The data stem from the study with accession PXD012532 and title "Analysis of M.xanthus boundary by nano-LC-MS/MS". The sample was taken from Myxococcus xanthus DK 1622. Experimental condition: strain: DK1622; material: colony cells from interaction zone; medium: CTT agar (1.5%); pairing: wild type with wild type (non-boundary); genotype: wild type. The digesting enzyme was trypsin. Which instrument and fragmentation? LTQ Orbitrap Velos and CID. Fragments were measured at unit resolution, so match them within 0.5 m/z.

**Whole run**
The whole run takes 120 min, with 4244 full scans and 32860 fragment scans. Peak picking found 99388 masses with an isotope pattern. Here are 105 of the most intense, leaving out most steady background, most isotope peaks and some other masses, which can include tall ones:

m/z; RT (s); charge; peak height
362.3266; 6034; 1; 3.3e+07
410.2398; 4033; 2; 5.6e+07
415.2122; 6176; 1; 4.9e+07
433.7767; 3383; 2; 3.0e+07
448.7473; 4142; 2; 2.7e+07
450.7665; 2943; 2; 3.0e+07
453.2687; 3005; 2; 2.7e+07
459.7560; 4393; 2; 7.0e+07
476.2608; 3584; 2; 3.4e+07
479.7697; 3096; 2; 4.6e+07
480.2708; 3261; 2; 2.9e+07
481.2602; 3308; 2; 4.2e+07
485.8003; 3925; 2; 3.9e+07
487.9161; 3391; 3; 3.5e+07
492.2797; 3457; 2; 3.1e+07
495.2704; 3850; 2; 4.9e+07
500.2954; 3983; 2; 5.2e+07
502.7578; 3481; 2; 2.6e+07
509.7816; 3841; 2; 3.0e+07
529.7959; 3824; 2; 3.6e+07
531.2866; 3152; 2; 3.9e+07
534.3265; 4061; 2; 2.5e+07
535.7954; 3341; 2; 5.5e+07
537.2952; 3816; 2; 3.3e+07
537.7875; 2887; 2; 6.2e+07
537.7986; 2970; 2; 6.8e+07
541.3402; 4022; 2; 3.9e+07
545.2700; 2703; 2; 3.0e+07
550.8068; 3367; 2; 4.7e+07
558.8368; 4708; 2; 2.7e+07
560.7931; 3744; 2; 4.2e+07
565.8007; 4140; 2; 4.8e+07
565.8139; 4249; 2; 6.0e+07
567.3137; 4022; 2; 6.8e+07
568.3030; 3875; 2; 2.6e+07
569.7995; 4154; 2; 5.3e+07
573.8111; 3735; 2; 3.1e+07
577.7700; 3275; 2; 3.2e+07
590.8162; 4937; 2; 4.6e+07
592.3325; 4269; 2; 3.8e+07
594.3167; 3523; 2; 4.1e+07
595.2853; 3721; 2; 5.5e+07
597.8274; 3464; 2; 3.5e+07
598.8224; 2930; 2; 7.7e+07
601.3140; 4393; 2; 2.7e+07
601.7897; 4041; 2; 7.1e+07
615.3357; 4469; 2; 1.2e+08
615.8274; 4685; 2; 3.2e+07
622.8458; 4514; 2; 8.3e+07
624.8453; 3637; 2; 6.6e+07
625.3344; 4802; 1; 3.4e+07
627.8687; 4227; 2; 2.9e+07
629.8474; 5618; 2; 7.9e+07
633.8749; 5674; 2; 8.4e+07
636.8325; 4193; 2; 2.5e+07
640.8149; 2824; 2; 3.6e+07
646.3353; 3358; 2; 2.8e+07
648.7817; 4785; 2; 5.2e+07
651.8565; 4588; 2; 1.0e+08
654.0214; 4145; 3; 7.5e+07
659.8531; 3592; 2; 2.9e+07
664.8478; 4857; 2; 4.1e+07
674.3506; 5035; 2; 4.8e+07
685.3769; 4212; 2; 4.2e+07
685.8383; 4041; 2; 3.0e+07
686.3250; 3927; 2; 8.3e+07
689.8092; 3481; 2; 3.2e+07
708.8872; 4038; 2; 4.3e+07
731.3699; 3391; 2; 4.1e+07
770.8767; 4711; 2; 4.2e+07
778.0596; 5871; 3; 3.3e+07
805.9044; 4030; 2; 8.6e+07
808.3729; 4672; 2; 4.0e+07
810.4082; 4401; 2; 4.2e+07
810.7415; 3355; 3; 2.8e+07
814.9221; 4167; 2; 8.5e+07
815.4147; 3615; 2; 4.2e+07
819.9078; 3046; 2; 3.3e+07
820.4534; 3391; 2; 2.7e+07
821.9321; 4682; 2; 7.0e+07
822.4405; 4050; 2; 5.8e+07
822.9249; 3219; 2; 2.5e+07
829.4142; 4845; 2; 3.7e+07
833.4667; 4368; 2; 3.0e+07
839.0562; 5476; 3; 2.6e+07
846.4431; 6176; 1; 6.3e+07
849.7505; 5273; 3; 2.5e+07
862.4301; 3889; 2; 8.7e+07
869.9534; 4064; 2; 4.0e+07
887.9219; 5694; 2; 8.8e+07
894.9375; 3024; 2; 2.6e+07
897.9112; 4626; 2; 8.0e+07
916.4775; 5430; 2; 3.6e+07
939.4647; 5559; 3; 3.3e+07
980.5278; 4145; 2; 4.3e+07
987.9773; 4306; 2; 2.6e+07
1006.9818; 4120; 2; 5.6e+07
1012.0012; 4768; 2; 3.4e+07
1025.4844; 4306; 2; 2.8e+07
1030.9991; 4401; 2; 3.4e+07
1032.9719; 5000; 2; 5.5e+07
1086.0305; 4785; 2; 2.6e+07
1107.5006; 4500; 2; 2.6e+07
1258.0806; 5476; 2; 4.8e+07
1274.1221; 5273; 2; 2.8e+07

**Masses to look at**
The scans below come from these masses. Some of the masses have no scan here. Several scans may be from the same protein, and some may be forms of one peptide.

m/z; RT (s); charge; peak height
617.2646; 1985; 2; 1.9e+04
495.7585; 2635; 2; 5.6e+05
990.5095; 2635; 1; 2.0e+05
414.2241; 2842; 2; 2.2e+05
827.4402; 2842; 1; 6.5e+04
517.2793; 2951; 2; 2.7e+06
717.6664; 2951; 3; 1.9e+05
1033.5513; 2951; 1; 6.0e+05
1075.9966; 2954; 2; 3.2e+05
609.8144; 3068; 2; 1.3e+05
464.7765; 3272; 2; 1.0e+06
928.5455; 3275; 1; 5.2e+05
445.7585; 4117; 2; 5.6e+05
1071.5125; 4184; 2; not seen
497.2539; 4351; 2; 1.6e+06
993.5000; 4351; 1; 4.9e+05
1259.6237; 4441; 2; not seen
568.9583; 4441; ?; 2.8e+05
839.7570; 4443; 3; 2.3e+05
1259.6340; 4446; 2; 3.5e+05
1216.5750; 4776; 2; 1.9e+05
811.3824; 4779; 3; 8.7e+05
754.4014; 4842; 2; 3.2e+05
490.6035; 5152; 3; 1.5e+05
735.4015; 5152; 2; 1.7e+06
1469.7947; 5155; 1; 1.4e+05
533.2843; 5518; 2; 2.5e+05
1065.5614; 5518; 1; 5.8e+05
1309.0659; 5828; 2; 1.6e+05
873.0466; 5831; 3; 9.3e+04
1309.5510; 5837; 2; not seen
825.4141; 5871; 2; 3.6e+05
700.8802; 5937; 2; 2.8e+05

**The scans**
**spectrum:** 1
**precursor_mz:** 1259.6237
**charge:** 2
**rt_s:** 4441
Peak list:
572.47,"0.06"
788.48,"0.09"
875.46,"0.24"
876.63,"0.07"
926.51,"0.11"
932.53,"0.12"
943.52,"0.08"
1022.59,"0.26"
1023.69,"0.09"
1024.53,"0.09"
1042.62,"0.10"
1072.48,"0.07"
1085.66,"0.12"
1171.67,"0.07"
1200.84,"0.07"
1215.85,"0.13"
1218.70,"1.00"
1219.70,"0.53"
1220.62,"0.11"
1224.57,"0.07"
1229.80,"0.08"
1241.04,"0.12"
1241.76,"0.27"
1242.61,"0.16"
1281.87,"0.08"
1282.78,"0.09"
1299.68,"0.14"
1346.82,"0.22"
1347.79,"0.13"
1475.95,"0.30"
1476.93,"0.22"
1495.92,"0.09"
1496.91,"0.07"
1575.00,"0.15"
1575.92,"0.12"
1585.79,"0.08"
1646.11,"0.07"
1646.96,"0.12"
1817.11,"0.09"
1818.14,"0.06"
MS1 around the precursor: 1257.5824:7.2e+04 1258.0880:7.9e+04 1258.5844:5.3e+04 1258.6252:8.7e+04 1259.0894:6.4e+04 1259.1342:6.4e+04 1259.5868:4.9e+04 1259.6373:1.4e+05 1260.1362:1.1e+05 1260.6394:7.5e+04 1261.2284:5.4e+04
Best candidate: VQTVDASGNAVEQPVFSSEGVGALR at M+1 (probable)
Source protein: MJ0042 family finger-like domain protein (MXAN_5723, Q1D0G2)
Matched peaks:
- 572.47: y6
- 788.48: y8
- 875.46: y9
- 1022.59: y10
- 1218.70: y12
- 1346.82: y13
- 1475.95: y14
- 1575.00: y15
- 1646.11: y16
- 1817.11: y18
- 943.52: b10
- 1042.62: b11
- 1171.67: b12
- 1299.68: b13
- 1495.92: b15
- 926.51: b10-NH3
- 1282.78: b13-NH3
- 876.63: y9 isotope
- 1023.69: y10 isotope
- 1219.70: y12 isotope
- 1347.79: y13 isotope
- 1476.93: y14 isotope
- 1496.91: b15 isotope
- 1575.92: y15 isotope
- 1818.14: y18 isotope

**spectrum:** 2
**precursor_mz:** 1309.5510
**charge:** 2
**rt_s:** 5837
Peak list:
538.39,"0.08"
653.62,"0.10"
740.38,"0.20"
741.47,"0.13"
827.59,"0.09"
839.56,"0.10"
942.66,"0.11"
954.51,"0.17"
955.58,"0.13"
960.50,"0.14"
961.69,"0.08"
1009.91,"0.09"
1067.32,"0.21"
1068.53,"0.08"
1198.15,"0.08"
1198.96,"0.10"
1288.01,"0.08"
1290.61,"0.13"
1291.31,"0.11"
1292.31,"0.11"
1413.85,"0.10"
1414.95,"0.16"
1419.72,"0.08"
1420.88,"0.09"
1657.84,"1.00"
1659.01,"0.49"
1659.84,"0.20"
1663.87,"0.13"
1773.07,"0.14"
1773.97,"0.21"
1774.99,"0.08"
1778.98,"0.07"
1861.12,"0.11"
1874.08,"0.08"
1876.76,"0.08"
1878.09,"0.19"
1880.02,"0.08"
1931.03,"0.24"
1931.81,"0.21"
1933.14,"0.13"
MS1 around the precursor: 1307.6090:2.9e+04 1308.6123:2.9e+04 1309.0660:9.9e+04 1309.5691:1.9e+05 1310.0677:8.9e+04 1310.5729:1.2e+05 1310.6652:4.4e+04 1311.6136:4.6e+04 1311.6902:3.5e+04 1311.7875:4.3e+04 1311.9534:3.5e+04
Best candidate: YYSWSGTDPFTNMLDVSDYPMK at M+1 (likely); YYSWSGTDPFTN[Deamidated]MLDVSDYPMK (unlikely)
Either deamidation, or the instrument picked a heavier isotope.
Source protein: Lactonizing lipase (MXAN_5522, Q1D108)
Matched peaks for the first candidate:
- 538.39: y4
- 653.62: y5
- 740.38: y6
- 839.56: y7
- 954.51: y8
- 1198.96: y10
- 1413.85: y12
- 1657.84: y14
- 1773.07: y15
- 1874.08: y16
- 1931.03: y17
- 1009.91: y18++
- 960.50: b8
- 1419.72: b12
- 1663.87: b14
- 1778.98: b15
- 1878.09: b16
- 827.59: b7-H2O
- 942.66: b8-H2O
- 955.58: y8 isotope
- 961.69: b8 isotope
- 1420.88: b12 isotope
- 1659.01: y14 isotope

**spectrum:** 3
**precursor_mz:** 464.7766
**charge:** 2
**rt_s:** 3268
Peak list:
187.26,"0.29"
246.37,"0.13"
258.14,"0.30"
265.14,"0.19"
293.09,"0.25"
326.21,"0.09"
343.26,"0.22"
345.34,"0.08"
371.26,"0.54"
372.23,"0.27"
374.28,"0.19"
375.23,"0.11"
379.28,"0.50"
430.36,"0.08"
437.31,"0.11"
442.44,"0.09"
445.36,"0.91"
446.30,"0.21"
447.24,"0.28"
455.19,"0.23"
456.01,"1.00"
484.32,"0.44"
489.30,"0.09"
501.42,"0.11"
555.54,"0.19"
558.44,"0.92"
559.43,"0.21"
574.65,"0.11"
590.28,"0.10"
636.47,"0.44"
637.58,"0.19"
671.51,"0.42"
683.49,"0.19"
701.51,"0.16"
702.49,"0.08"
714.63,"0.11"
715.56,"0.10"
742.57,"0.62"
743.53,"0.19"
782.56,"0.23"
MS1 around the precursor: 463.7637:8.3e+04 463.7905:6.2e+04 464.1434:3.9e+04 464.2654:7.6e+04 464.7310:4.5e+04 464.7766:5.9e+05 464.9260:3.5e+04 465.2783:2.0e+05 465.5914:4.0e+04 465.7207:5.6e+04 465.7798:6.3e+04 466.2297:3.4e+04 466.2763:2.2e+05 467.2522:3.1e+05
Best candidate: GEALLAQVK (confident)
Source protein: Lactonizing lipase (MXAN_5522, Q1D108)
Matched peaks:
- 246.37: y2
- 374.28: y3
- 445.36: y4
- 558.44: y5
- 671.51: y6
- 742.57: y7
- 187.26: b2
- 258.14: b3
- 371.26: b4
- 484.32: b5
- 555.54: b6
- 683.49: b7
- 782.56: b8
- 343.26: a4
- 456.01: parent-H2O++
- 446.30: y4 isotope
- 559.43: y5 isotope
- 743.53: y7 isotope

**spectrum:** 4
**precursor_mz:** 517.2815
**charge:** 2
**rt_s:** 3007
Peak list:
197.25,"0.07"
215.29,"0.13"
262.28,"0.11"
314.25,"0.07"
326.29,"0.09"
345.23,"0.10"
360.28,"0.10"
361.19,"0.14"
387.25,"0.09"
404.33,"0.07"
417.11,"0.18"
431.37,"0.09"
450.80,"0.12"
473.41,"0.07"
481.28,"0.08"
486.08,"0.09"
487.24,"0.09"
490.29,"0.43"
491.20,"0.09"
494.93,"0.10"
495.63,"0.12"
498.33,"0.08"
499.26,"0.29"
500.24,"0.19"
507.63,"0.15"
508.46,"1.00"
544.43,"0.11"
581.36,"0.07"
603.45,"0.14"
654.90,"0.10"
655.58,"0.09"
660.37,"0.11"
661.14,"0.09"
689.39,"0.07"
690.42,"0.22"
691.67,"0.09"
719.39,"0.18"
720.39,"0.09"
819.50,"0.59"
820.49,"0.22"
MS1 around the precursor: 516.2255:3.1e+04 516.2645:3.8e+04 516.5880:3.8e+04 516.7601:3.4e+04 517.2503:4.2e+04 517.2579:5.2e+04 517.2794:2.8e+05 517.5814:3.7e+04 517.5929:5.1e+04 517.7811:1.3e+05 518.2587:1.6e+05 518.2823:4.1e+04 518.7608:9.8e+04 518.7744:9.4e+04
Best candidate: LTESLEVSR (confident)
Source protein: Oxidoreductase, aldo/keto reductase family (MXAN_0391, Q1DFB1)
Matched peaks:
- 262.28: y2
- 361.19: y3
- 490.29: y4
- 603.45: y5
- 690.42: y6
- 819.50: y7
- 215.29: b2
- 431.37: b4
- 544.43: b5
- 473.41: y4-NH3
- 197.25: b2-H2O
- 326.29: b3-H2O
- 508.46: parent-H2O++
- 491.20: y4 isotope
- 820.49: y7 isotope

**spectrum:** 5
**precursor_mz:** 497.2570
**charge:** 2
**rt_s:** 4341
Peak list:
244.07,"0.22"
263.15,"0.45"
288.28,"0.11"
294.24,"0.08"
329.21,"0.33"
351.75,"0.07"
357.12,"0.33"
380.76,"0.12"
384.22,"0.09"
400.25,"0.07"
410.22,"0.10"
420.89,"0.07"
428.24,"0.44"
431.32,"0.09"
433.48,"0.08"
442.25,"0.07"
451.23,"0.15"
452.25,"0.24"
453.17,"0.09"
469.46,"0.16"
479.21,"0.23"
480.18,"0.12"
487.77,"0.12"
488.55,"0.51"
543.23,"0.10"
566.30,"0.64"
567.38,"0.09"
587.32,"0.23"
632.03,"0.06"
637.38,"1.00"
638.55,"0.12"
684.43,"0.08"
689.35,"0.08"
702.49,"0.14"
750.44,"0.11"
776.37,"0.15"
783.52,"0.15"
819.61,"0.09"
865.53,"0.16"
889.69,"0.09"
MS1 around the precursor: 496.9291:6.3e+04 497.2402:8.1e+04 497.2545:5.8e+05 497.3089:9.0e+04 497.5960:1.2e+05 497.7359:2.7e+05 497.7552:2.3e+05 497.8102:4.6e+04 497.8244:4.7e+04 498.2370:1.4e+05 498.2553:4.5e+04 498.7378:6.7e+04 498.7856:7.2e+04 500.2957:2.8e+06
Best candidate: GADLADYLR (confident)
Source protein: Lactonizing lipase (MXAN_5522, Q1D108)
Matched peaks:
- 288.28: y2
- 451.23: y3
- 566.30: y4
- 637.38: y5
- 750.44: y6
- 865.53: y7
- 433.48: y7++
- 244.07: b3
- 357.12: b4
- 428.24: b5
- 543.23: b6
- 410.22: b5-H2O
- 689.35: b7-NH3
- 400.25: a5
- 488.55: parent-H2O++
- 567.38: y4 isotope
- 638.55: y5 isotope

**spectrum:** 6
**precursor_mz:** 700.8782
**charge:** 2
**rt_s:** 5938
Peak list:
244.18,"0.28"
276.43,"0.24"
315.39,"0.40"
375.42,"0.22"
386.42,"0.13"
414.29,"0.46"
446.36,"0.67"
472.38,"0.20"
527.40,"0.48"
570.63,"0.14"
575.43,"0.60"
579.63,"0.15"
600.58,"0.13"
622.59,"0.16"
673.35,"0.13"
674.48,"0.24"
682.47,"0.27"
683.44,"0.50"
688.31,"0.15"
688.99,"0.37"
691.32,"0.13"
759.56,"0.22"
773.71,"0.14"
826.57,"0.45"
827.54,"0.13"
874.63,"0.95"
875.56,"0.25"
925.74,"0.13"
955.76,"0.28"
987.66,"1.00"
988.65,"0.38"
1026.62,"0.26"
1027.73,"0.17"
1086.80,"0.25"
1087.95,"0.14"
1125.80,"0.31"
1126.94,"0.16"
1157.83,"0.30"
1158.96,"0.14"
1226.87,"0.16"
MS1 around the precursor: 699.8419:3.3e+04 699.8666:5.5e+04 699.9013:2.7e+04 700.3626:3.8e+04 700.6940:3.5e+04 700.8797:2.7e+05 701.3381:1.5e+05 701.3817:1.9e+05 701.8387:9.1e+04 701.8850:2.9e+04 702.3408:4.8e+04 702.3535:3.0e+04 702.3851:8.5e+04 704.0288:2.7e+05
Best candidate: GWAVIDALEAVTR (confident)
Source protein: Oxidoreductase, aldo/keto reductase family (MXAN_0391, Q1DFB1)
Matched peaks:
- 276.43: y2
- 375.42: y3
- 446.36: y4
- 575.43: y5
- 759.56: y7
- 874.63: y8
- 987.66: y9
- 1086.80: y10
- 1157.83: y11
- 579.63: y11++
- 244.18: b2
- 315.39: b3
- 414.29: b4
- 527.40: b5
- 826.57: b8
- 1026.62: b10
- 1125.80: b11
- 1226.87: b12
- 570.63: y11-H2O++
- 386.42: a4
- 827.54: b8 isotope
- 875.56: y8 isotope
- 988.65: y9 isotope
- 1027.73: b10 isotope
- 1087.95: y10 isotope
- 1126.94: b11 isotope
- 1158.96: y11 isotope

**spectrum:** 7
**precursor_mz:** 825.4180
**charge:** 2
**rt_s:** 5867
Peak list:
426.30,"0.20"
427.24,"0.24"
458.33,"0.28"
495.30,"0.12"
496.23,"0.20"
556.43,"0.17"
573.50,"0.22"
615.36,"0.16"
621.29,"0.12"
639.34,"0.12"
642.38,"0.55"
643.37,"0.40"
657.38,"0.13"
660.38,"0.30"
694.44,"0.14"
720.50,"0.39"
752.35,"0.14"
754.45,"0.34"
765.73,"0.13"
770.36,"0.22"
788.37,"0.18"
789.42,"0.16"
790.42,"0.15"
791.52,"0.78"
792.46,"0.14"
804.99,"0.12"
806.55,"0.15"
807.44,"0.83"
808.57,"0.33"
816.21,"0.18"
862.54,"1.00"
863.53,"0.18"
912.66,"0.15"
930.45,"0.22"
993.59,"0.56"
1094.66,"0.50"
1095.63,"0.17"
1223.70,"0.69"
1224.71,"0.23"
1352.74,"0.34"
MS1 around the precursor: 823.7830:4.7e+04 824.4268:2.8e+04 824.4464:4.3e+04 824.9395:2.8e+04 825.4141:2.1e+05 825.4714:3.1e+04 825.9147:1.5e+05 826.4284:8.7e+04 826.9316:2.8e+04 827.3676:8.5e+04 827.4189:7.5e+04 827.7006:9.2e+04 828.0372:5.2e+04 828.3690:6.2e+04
Best candidate: TPVEETMAAFDALVR (confident)
Source protein: Oxidoreductase, aldo/keto reductase family (MXAN_0391, Q1DFB1)
Matched peaks:
- 458.33: y4
- 573.50: y5
- 720.50: y6
- 791.52: y7
- 862.54: y8
- 993.59: y9
- 1094.66: y10
- 1223.70: y11
- 1352.74: y12
- 427.24: b4
- 556.43: b5
- 657.38: b6
- 788.37: b7
- 930.45: b9
- 639.34: b6-H2O
- 770.36: b7-H2O
- 792.46: y7 isotope
- 863.53: y8 isotope
- 1095.63: y10 isotope
- 1224.71: y11 isotope

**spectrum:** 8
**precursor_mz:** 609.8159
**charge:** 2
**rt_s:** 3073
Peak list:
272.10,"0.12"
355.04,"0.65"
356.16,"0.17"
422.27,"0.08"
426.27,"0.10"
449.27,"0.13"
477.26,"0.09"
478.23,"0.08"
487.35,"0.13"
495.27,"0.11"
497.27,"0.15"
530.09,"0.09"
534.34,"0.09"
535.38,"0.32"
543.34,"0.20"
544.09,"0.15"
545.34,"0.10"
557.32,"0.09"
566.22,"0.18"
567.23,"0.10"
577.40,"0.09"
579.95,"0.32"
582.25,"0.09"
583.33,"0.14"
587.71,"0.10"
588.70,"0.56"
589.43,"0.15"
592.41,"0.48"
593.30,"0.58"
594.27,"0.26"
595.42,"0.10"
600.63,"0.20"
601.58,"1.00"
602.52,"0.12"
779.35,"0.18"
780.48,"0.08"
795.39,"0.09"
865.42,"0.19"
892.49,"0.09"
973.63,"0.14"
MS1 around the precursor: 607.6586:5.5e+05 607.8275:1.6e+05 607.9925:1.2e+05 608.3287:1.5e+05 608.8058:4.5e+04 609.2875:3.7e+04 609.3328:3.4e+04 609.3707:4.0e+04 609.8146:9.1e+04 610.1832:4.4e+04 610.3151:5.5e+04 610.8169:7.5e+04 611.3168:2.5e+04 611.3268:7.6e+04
Best candidate: VNLIGHSHGGLD (possible)
Source protein: Lactonizing lipase (MXAN_5522, Q1D108), if the peptide is right
Matched peaks:
- 779.35: y8
- 892.49: y9
- 497.27: b5
- 422.27: b4-H2O
- 600.63: parent-H2O++
- 780.48: y8 isotope

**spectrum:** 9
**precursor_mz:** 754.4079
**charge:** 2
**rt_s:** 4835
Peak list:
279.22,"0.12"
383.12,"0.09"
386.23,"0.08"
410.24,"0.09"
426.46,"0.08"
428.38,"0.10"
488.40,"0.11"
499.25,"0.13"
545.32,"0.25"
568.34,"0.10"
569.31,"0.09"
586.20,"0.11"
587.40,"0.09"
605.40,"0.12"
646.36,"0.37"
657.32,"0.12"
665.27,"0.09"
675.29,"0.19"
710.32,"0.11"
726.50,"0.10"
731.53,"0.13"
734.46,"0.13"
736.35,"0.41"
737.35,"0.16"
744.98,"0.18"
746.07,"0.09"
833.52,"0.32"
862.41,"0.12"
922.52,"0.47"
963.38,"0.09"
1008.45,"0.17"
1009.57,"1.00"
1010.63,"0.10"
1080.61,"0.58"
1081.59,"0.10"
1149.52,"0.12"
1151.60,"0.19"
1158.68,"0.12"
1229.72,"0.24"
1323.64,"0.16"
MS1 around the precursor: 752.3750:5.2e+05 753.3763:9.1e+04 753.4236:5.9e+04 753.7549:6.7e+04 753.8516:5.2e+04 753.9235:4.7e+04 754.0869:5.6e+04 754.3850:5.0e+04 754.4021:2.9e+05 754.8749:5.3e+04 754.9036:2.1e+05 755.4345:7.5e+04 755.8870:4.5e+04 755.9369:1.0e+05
Best candidate: LAGDAASYITGEVLK (confident)
Source protein: 3-oxoacyl-[acyl-carrier-protein] reductase (fabG, Q1D341)
Matched peaks:
- 488.40: y4
- 545.32: y5
- 646.36: y6
- 922.52: y8
- 1009.57: y9
- 1080.61: y10
- 1151.60: y11
- 1323.64: y13
- 499.25: b6
- 586.20: b7
- 862.41: b9
- 963.38: b10
- 1149.52: b12
- 410.24: b5-H2O
- 568.34: b7-H2O
- 1010.63: y9 isotope
- 1081.59: y10 isotope

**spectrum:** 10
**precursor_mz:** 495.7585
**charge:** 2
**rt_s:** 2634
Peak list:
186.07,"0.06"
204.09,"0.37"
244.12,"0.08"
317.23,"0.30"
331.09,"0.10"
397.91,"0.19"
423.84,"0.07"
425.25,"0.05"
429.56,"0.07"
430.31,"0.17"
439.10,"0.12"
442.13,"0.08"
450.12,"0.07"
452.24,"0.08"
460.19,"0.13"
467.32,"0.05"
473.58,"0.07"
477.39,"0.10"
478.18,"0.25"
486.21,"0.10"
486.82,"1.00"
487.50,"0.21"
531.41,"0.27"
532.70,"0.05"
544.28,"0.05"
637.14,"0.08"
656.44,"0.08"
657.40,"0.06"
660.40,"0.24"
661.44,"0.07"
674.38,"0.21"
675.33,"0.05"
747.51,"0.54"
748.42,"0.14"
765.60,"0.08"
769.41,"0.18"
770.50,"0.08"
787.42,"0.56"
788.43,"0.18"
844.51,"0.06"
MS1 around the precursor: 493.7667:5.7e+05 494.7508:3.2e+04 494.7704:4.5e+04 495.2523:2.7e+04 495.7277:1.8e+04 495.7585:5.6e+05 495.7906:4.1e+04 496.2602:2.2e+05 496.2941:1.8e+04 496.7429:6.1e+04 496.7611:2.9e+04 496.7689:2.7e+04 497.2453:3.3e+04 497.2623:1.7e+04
Best candidate: GGESETLIGK (confident)
Source protein: Oxidoreductase, aldo/keto reductase family (MXAN_0391, Q1DFB1)
Matched peaks:
- 204.09: y2
- 317.23: y3
- 430.31: y4
- 531.41: y5
- 660.40: y6
- 747.51: y7
- 439.10: y8++
- 467.32: y9++
- 244.12: b3
- 331.09: b4
- 460.19: b5
- 674.38: b7
- 787.42: b8
- 844.51: b9
- 186.07: y2-H2O
- 442.13: b5-H2O
- 769.41: b8-H2O
- 486.82: parent-H2O++
- 661.44: y6 isotope
- 675.33: b7 isotope
- 748.42: y7 isotope
- 770.50: b8-H2O isotope
- 788.43: b8 isotope

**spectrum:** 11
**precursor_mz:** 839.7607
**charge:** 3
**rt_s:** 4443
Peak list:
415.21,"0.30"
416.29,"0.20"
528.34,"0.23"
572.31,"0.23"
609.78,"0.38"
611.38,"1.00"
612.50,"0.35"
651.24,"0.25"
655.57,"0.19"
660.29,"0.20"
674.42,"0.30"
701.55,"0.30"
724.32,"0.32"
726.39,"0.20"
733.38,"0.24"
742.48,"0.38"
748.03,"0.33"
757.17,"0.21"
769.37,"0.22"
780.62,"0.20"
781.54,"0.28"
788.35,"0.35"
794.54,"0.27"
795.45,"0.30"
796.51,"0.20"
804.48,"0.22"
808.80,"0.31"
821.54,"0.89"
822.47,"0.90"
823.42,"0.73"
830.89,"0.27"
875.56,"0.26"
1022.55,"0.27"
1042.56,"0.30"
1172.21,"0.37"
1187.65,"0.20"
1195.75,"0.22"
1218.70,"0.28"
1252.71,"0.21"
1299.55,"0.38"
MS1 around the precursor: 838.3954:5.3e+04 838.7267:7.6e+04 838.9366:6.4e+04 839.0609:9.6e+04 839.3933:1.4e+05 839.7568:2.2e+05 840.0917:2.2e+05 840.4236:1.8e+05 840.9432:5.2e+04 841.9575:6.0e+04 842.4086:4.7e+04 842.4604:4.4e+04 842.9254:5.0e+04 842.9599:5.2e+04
Best candidate: VQTVDASGNAVEQPVFSSEGVGALR (probable)
Source protein: MJ0042 family finger-like domain protein (MXAN_5723, Q1D0G2)
Matched peaks:
- 572.31: y6
- 875.56: y9
- 1022.55: y10
- 1218.70: y12
- 609.78: y12++
- 1042.56: b11
- 1299.55: b13
- 1172.21: b24++
- 701.55: y7 or b7
- 788.35: y8 or y15++

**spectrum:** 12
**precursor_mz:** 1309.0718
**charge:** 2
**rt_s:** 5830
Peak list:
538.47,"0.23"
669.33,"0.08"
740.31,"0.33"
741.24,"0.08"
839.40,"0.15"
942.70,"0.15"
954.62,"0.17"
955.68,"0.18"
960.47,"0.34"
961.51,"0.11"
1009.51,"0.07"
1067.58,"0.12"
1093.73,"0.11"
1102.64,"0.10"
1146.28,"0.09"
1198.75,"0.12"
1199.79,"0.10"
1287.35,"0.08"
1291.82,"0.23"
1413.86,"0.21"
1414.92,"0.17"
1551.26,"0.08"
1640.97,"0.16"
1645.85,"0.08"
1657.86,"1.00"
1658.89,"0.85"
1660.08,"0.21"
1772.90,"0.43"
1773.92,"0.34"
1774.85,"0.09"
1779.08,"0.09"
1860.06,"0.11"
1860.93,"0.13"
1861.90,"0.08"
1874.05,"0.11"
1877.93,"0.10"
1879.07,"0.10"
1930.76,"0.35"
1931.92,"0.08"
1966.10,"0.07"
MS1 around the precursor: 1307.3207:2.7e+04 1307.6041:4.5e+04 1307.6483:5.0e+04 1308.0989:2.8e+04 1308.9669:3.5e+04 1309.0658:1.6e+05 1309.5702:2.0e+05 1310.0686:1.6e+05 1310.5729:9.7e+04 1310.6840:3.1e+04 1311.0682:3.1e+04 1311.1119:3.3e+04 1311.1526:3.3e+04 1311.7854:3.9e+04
Best candidate: YYSWSGTDPFTNMLDVSDYPMK (confident)
Source protein: Lactonizing lipase (MXAN_5522, Q1D108)
Matched peaks:
- 538.47: y4
- 740.31: y6
- 839.40: y7
- 954.62: y8
- 1067.58: y9
- 1198.75: y10
- 1413.86: y12
- 1657.86: y14
- 1772.90: y15
- 1874.05: y16
- 1930.76: y17
- 1009.51: y18++
- 1102.64: y19++
- 1146.28: y20++
- 960.47: b8
- 1779.08: b15
- 1877.93: b16
- 1640.97: y14-NH3
- 1093.73: y19-H2O++
- 669.33: b5-H2O
- 942.70: b8-H2O
- 1645.85: b14-H2O
- 1860.06: b16-H2O
- 741.24: y6 isotope
- 961.51: b8 isotope
- 1199.79: y10 isotope
- 1414.92: y12 isotope
- 1658.89: y14 isotope
- 1773.92: y15 isotope
- 1879.07: b16 isotope
- 1931.92: y17 isotope

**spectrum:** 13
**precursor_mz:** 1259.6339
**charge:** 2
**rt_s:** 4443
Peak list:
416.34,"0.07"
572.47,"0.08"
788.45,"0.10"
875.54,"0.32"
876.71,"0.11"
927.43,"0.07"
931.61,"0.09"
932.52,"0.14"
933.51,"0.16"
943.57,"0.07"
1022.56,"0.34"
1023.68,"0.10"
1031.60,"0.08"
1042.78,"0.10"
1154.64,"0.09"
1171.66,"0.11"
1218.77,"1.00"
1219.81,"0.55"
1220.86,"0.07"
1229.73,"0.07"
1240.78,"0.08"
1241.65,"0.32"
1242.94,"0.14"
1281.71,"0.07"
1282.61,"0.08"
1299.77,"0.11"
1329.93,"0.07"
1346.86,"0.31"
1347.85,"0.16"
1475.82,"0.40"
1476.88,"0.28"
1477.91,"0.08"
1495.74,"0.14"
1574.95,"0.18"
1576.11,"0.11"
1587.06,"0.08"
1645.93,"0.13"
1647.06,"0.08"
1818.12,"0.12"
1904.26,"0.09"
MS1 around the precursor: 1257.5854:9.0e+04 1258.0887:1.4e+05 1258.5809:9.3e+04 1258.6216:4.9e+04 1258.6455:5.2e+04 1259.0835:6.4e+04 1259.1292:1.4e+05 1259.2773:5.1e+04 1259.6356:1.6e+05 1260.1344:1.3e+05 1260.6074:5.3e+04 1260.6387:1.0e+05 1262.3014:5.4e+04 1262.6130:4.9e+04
Best candidate: VQTVDASGNAVEQPVFSSEGVGALR at M+1 (probable)
Source protein: MJ0042 family finger-like domain protein (MXAN_5723, Q1D0G2)
Matched peaks:
- 416.34: y4
- 572.47: y6
- 788.45: y8
- 875.54: y9
- 1022.56: y10
- 1218.77: y12
- 1346.86: y13
- 1475.82: y14
- 1574.95: y15
- 1645.93: y16
- 943.57: b10
- 1042.78: b11
- 1171.66: b12
- 1299.77: b13
- 1495.74: b15
- 1329.93: y13-NH3
- 1154.64: b12-NH3
- 1281.71: b13-H2O
- 1282.61: b13-NH3
- 876.71: y9 isotope
- 1023.68: y10 isotope
- 1219.81: y12 isotope
- 1347.85: y13 isotope
- 1476.88: y14 isotope
- 1576.11: y15 isotope
- 1647.06: y16 isotope

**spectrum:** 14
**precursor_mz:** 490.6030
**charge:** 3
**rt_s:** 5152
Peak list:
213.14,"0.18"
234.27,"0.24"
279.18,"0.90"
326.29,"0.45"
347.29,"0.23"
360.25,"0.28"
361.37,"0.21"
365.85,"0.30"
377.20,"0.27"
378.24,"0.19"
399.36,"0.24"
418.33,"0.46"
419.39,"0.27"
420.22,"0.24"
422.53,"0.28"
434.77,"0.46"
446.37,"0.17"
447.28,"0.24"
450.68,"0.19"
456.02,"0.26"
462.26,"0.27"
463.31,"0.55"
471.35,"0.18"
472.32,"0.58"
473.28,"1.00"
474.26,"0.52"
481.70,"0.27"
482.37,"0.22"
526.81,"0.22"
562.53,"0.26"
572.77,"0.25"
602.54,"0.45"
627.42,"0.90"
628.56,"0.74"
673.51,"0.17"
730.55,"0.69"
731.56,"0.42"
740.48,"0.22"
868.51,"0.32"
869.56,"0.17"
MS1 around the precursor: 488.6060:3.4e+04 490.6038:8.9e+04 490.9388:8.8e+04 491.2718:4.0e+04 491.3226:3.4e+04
Best candidate: TNPQDAIGALAALSK (confident)
Source protein: Lactonizing lipase (MXAN_5522, Q1D108)
Matched peaks:
- 234.27: y2
- 347.29: y3
- 418.33: y4
- 602.54: y6
- 673.51: y7
- 730.55: y8
- 365.85: y8++
- 422.53: y9++
- 627.42: b6
- 740.48: b7
- 399.36: b8++
- 868.51: b9
- 434.77: b9++
- 526.81: b11++
- 562.53: b12++
- 471.35: y5-H2O
- 472.32: y5-NH3
- 482.37: b10-H2O++
- 731.56: y8 isotope
- 869.56: b9 isotope

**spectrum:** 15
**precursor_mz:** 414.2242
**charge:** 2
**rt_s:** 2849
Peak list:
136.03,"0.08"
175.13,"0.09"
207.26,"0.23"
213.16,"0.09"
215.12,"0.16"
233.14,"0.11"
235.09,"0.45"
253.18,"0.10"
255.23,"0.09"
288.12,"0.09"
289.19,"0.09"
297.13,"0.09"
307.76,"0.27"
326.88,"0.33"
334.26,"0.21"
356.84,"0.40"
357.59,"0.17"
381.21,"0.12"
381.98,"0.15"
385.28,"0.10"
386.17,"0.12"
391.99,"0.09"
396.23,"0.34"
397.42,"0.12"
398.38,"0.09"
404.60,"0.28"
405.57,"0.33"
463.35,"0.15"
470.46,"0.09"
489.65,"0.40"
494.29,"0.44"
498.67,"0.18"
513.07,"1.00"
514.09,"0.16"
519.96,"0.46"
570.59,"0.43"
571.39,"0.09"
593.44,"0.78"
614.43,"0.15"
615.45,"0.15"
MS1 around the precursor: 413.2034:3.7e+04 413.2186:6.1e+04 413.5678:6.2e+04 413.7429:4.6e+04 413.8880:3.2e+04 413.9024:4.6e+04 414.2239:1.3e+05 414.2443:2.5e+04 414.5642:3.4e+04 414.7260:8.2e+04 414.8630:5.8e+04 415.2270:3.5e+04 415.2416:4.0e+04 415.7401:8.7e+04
Best candidate: YAVLQPH (probable)
Source protein: Oxidoreductase, aldo/keto reductase family (MXAN_0391, Q1DFB1)
Matched peaks:
- 253.18: y2
- 381.21: y3
- 494.29: y4
- 593.44: y5
- 235.09: b2
- 334.26: b3
- 405.57: parent-H2O++

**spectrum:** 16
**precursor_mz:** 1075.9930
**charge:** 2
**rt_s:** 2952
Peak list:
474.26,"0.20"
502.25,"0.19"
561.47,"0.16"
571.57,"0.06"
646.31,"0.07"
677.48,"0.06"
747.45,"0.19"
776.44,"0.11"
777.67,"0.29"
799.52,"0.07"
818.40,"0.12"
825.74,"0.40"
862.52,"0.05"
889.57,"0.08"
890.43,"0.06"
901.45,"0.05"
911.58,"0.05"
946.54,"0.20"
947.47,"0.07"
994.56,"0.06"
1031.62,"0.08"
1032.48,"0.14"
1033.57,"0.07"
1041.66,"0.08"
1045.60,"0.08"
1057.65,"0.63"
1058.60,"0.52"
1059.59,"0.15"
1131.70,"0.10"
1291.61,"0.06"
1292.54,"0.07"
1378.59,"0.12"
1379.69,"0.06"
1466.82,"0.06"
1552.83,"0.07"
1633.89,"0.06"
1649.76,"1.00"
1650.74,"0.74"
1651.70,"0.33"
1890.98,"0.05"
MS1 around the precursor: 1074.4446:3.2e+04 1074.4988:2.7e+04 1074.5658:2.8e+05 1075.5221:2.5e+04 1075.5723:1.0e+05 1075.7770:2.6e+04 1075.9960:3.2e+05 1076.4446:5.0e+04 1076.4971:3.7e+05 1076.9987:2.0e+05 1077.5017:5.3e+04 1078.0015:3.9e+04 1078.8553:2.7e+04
Best candidate: YPAGIPSSSC[Carbamidomethyl]GQGAATGTQGQR (confident)
Source protein: Lactonizing lipase (MXAN_5522, Q1D108)
Matched peaks:
- 747.45: y7
- 818.40: y8
- 889.57: y9
- 946.54: y10
- 1131.70: y12
- 1291.61: y13
- 1378.59: y14
- 1552.83: y16
- 1649.76: y17
- 825.74: y17++
- 1890.98: y20
- 994.56: y21++
- 502.25: b5
- 1057.65: y11-NH3
- 901.45: y19-H2O++
- 474.26: a5
- 890.43: y9 isotope
- 947.47: y10 isotope
- 1058.60: y11-NH3 isotope
- 1379.69: y14 isotope
- 1650.74: y17 isotope

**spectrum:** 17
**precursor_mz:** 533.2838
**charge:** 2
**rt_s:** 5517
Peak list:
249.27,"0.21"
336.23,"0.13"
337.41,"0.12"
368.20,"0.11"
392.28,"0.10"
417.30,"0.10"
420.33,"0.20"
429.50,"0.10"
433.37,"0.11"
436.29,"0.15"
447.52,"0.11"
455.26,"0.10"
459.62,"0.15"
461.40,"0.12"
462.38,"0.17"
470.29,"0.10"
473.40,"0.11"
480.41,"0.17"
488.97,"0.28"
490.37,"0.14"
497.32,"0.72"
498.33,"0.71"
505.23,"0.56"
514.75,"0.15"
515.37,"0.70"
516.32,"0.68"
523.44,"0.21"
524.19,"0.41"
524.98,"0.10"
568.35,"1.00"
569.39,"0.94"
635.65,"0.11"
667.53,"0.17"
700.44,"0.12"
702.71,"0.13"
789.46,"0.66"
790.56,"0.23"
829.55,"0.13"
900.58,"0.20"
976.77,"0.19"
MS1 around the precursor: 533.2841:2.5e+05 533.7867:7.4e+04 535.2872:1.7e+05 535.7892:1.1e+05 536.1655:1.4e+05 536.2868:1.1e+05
Best candidate: EGLVVAPYFA (confident)
Source protein: Oxidoreductase, aldo/keto reductase family (MXAN_0391, Q1DFB1)
Matched peaks:
- 497.32: y4
- 568.35: y5
- 667.53: y6
- 829.55: b8
- 480.41: b5-H2O
- 524.19: parent-H2O++

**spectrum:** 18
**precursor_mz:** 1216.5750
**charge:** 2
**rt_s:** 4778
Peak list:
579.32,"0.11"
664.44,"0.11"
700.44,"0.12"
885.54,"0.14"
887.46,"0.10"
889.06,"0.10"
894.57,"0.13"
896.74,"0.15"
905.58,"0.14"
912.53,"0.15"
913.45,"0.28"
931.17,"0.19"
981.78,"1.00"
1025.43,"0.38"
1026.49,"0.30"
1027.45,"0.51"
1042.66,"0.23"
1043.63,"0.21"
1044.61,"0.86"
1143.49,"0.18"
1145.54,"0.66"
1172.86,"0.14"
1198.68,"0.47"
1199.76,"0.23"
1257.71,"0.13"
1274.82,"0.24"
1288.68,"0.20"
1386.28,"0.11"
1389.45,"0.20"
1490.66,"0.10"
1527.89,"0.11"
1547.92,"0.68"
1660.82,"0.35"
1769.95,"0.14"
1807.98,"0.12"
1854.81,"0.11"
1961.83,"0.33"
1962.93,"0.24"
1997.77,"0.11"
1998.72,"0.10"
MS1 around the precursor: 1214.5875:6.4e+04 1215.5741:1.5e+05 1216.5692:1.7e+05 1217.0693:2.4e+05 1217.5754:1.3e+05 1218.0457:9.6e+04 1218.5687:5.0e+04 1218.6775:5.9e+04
Best candidate: VNAVSPGFIGTDMTHQINDEMR (confident)
Source protein: 3-oxoacyl-[acyl-carrier-protein] reductase (fabG, Q1D341)
Matched peaks:
- 664.44: y5
- 905.58: y7
- 1042.66: y8
- 1143.49: y9
- 1274.82: y10
- 1389.45: y11
- 1490.66: y12
- 1547.92: y13
- 1660.82: y14
- 1807.98: y15
- 1961.83: y17
- 981.78: y17++
- 885.54: b9
- 1527.89: b15
- 1997.77: b19
- 887.46: y7-H2O
- 1257.71: y10-NH3
- 1962.93: y17 isotope
- 1998.72: b19 isotope

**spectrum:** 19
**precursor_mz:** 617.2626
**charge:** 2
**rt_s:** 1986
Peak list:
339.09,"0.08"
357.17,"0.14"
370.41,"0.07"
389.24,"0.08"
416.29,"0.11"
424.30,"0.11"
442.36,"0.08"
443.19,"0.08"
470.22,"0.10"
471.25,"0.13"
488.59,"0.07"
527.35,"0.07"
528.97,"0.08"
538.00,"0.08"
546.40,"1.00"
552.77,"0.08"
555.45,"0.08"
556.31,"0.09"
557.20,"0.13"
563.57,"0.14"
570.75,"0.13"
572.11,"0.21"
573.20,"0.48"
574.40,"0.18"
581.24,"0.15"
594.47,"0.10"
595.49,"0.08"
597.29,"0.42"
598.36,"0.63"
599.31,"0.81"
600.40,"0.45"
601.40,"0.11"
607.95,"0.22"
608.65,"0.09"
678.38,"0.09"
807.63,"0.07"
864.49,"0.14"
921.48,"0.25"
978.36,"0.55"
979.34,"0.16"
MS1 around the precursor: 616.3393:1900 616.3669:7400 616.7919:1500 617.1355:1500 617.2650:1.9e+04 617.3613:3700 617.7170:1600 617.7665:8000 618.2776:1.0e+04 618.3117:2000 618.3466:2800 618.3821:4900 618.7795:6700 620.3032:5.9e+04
Best candidate: AALGGGEDDDEGK (confident)
Source protein: MJ0042 family finger-like domain protein (MXAN_5723, Q1D0G2)
Matched peaks:
- 678.38: y6
- 864.49: y8
- 921.48: y9
- 978.36: y10
- 546.40: y11++
- 370.41: b5
- 556.31: b7
- 608.65: parent-H2O++
- 979.34: y10 isotope

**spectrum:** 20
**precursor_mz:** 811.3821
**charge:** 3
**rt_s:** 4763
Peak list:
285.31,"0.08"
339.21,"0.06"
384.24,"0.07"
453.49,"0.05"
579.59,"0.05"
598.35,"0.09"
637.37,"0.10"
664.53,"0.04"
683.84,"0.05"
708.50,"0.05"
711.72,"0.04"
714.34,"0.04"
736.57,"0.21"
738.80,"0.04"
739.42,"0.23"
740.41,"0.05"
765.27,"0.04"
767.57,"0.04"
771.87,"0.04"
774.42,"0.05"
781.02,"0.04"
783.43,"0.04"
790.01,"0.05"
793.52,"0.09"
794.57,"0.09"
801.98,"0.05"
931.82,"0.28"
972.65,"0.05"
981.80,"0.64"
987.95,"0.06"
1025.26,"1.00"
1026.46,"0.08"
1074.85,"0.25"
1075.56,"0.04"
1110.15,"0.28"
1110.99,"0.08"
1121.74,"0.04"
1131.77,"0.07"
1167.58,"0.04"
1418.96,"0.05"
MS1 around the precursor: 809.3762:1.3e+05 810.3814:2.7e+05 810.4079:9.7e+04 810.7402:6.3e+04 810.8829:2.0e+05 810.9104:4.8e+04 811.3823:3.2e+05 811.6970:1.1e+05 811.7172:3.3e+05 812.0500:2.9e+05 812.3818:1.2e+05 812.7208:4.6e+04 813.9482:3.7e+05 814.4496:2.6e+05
Best candidate: VNAVSPGFIGTDMTHQINDEMR (probable)
Source protein: 3-oxoacyl-[acyl-carrier-protein] reductase (fabG, Q1D341)
Matched peaks:
- 774.42: y13++
- 981.80: y17++
- 1025.26: y18++
- 683.84: y18+++
- 1074.85: y19++
- 1110.15: y20++
- 285.31: b3
- 384.24: b4

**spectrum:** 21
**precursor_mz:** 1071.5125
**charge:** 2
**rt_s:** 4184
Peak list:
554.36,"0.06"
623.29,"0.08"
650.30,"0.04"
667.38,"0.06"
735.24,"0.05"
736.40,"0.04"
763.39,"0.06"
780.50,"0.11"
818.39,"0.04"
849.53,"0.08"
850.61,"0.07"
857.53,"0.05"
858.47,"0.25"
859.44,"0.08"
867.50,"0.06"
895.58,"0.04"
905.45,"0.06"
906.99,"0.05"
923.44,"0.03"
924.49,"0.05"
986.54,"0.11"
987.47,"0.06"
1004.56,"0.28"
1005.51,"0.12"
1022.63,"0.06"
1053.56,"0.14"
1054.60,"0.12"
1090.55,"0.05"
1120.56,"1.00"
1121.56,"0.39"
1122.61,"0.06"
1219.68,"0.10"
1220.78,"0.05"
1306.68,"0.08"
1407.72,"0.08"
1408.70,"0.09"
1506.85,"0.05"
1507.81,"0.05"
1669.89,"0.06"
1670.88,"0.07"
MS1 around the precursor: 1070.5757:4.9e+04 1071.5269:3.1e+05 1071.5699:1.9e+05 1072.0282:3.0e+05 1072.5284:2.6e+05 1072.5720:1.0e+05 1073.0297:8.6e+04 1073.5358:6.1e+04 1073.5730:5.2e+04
Best candidate: SGGATVYVTSVPQFNTTEQR (probable)
Source protein: Lactonizing lipase (MXAN_5522, Q1D108)
Matched peaks:
- 1120.56: y9
- 1219.68: y10
- 1306.68: y11
- 1407.72: y12
- 1506.85: y13
- 1669.89: y14
- 923.44: b10
- 1022.63: b11
- 818.39: b9-H2O
- 905.45: b10-H2O
- 1004.56: b11-H2O
- 1121.56: y9 isotope
- 1220.78: y10 isotope
- 1408.70: y12 isotope
- 1507.81: y13 isotope
- 1670.88: y14 isotope

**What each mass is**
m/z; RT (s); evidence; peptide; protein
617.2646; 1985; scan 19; AALGGGEDDDEGK; MJ0042 family finger-like domain protein (Q1D0G2)
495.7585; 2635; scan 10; GGESETLIGK; Oxidoreductase, aldo/keto reductase family (Q1DFB1)
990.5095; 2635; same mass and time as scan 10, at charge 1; GGESETLIGK; Oxidoreductase, aldo/keto reductase family (Q1DFB1)
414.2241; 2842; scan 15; YAVLQPH; Oxidoreductase, aldo/keto reductase family (Q1DFB1)
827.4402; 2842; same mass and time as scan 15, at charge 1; YAVLQPH; Oxidoreductase, aldo/keto reductase family (Q1DFB1)
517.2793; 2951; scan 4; LTESLEVSR; Oxidoreductase, aldo/keto reductase family (Q1DFB1)
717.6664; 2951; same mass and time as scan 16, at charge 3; YPAGIPSSSC[Carbamidomethyl]GQGAATGTQGQR; Lactonizing lipase (Q1D108)
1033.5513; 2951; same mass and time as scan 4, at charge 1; LTESLEVSR; Oxidoreductase, aldo/keto reductase family (Q1DFB1)
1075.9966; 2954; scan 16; YPAGIPSSSC[Carbamidomethyl]GQGAATGTQGQR; Lactonizing lipase (Q1D108)
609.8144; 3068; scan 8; VNLIGHSHGGLD (uncertain); Lactonizing lipase (Q1D108), if the peptide is right
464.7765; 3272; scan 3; GEALLAQVK; Lactonizing lipase (Q1D108)
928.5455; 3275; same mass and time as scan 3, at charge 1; GEALLAQVK; Lactonizing lipase (Q1D108)
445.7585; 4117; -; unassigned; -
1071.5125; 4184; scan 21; SGGATVYVTSVPQFNTTEQR; Lactonizing lipase (Q1D108)
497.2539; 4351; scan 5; GADLADYLR; Lactonizing lipase (Q1D108)
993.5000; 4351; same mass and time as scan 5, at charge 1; GADLADYLR; Lactonizing lipase (Q1D108)
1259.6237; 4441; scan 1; VQTVDASGNAVEQPVFSSEGVGALR at M+1; MJ0042 family finger-like domain protein (Q1D0G2)
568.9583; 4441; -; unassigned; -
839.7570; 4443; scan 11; VQTVDASGNAVEQPVFSSEGVGALR; MJ0042 family finger-like domain protein (Q1D0G2)
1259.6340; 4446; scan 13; VQTVDASGNAVEQPVFSSEGVGALR at M+1; MJ0042 family finger-like domain protein (Q1D0G2)
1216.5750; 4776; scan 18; VNAVSPGFIGTDMTHQINDEMR; fabG
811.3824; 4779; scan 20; VNAVSPGFIGTDMTHQINDEMR; fabG
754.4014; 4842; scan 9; LAGDAASYITGEVLK; fabG
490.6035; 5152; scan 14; TNPQDAIGALAALSK; Lactonizing lipase (Q1D108)
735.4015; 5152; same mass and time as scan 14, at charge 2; TNPQDAIGALAALSK; Lactonizing lipase (Q1D108)
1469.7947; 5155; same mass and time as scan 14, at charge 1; TNPQDAIGALAALSK; Lactonizing lipase (Q1D108)
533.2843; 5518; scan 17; EGLVVAPYFA; Oxidoreductase, aldo/keto reductase family (Q1DFB1)
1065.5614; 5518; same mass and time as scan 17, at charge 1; EGLVVAPYFA; Oxidoreductase, aldo/keto reductase family (Q1DFB1)
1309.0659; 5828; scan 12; YYSWSGTDPFTNMLDVSDYPMK; Lactonizing lipase (Q1D108)
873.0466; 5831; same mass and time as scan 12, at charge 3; YYSWSGTDPFTNMLDVSDYPMK; Lactonizing lipase (Q1D108)
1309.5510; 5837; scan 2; YYSWSGTDPFTNMLDVSDYPMK at M+1 (uncertain); Lactonizing lipase (Q1D108)
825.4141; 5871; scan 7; TPVEETMAAFDALVR; Oxidoreductase, aldo/keto reductase family (Q1DFB1)
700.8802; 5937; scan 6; GWAVIDALEAVTR; Oxidoreductase, aldo/keto reductase family (Q1DFB1)

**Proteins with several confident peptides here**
- Scans 1, 11, 13 and 19: 2 peptides of MJ0042 family finger-like domain protein (MXAN_5723, Q1D0G2). These scans cover residues 309-321 and 373-397 of its 577 residues.
- Scans 2, 3, 5, 12, 14, 16 and 21: 6 peptides of Lactonizing lipase (MXAN_5522, Q1D108). These scans cover residues 73-101, 147-155, 186-200 and 210-253 of its 319 residues. Scan 8 may belong here too.
- Scans 4, 6, 7, 10, 15 and 17: 6 peptides of Oxidoreductase, aldo/keto reductase family (MXAN_0391, Q1DFB1). These scans cover residues 68-77, 137-151, 168-176, 183-189, 209-218 and 252-264 of its 325 residues.
- Scans 9, 18 and 20: 2 peptides of 3-oxoacyl-[acyl-carrier-protein] reductase (fabG, Q1D341). These scans cover residues 182-203 and 228-242 of its 249 residues.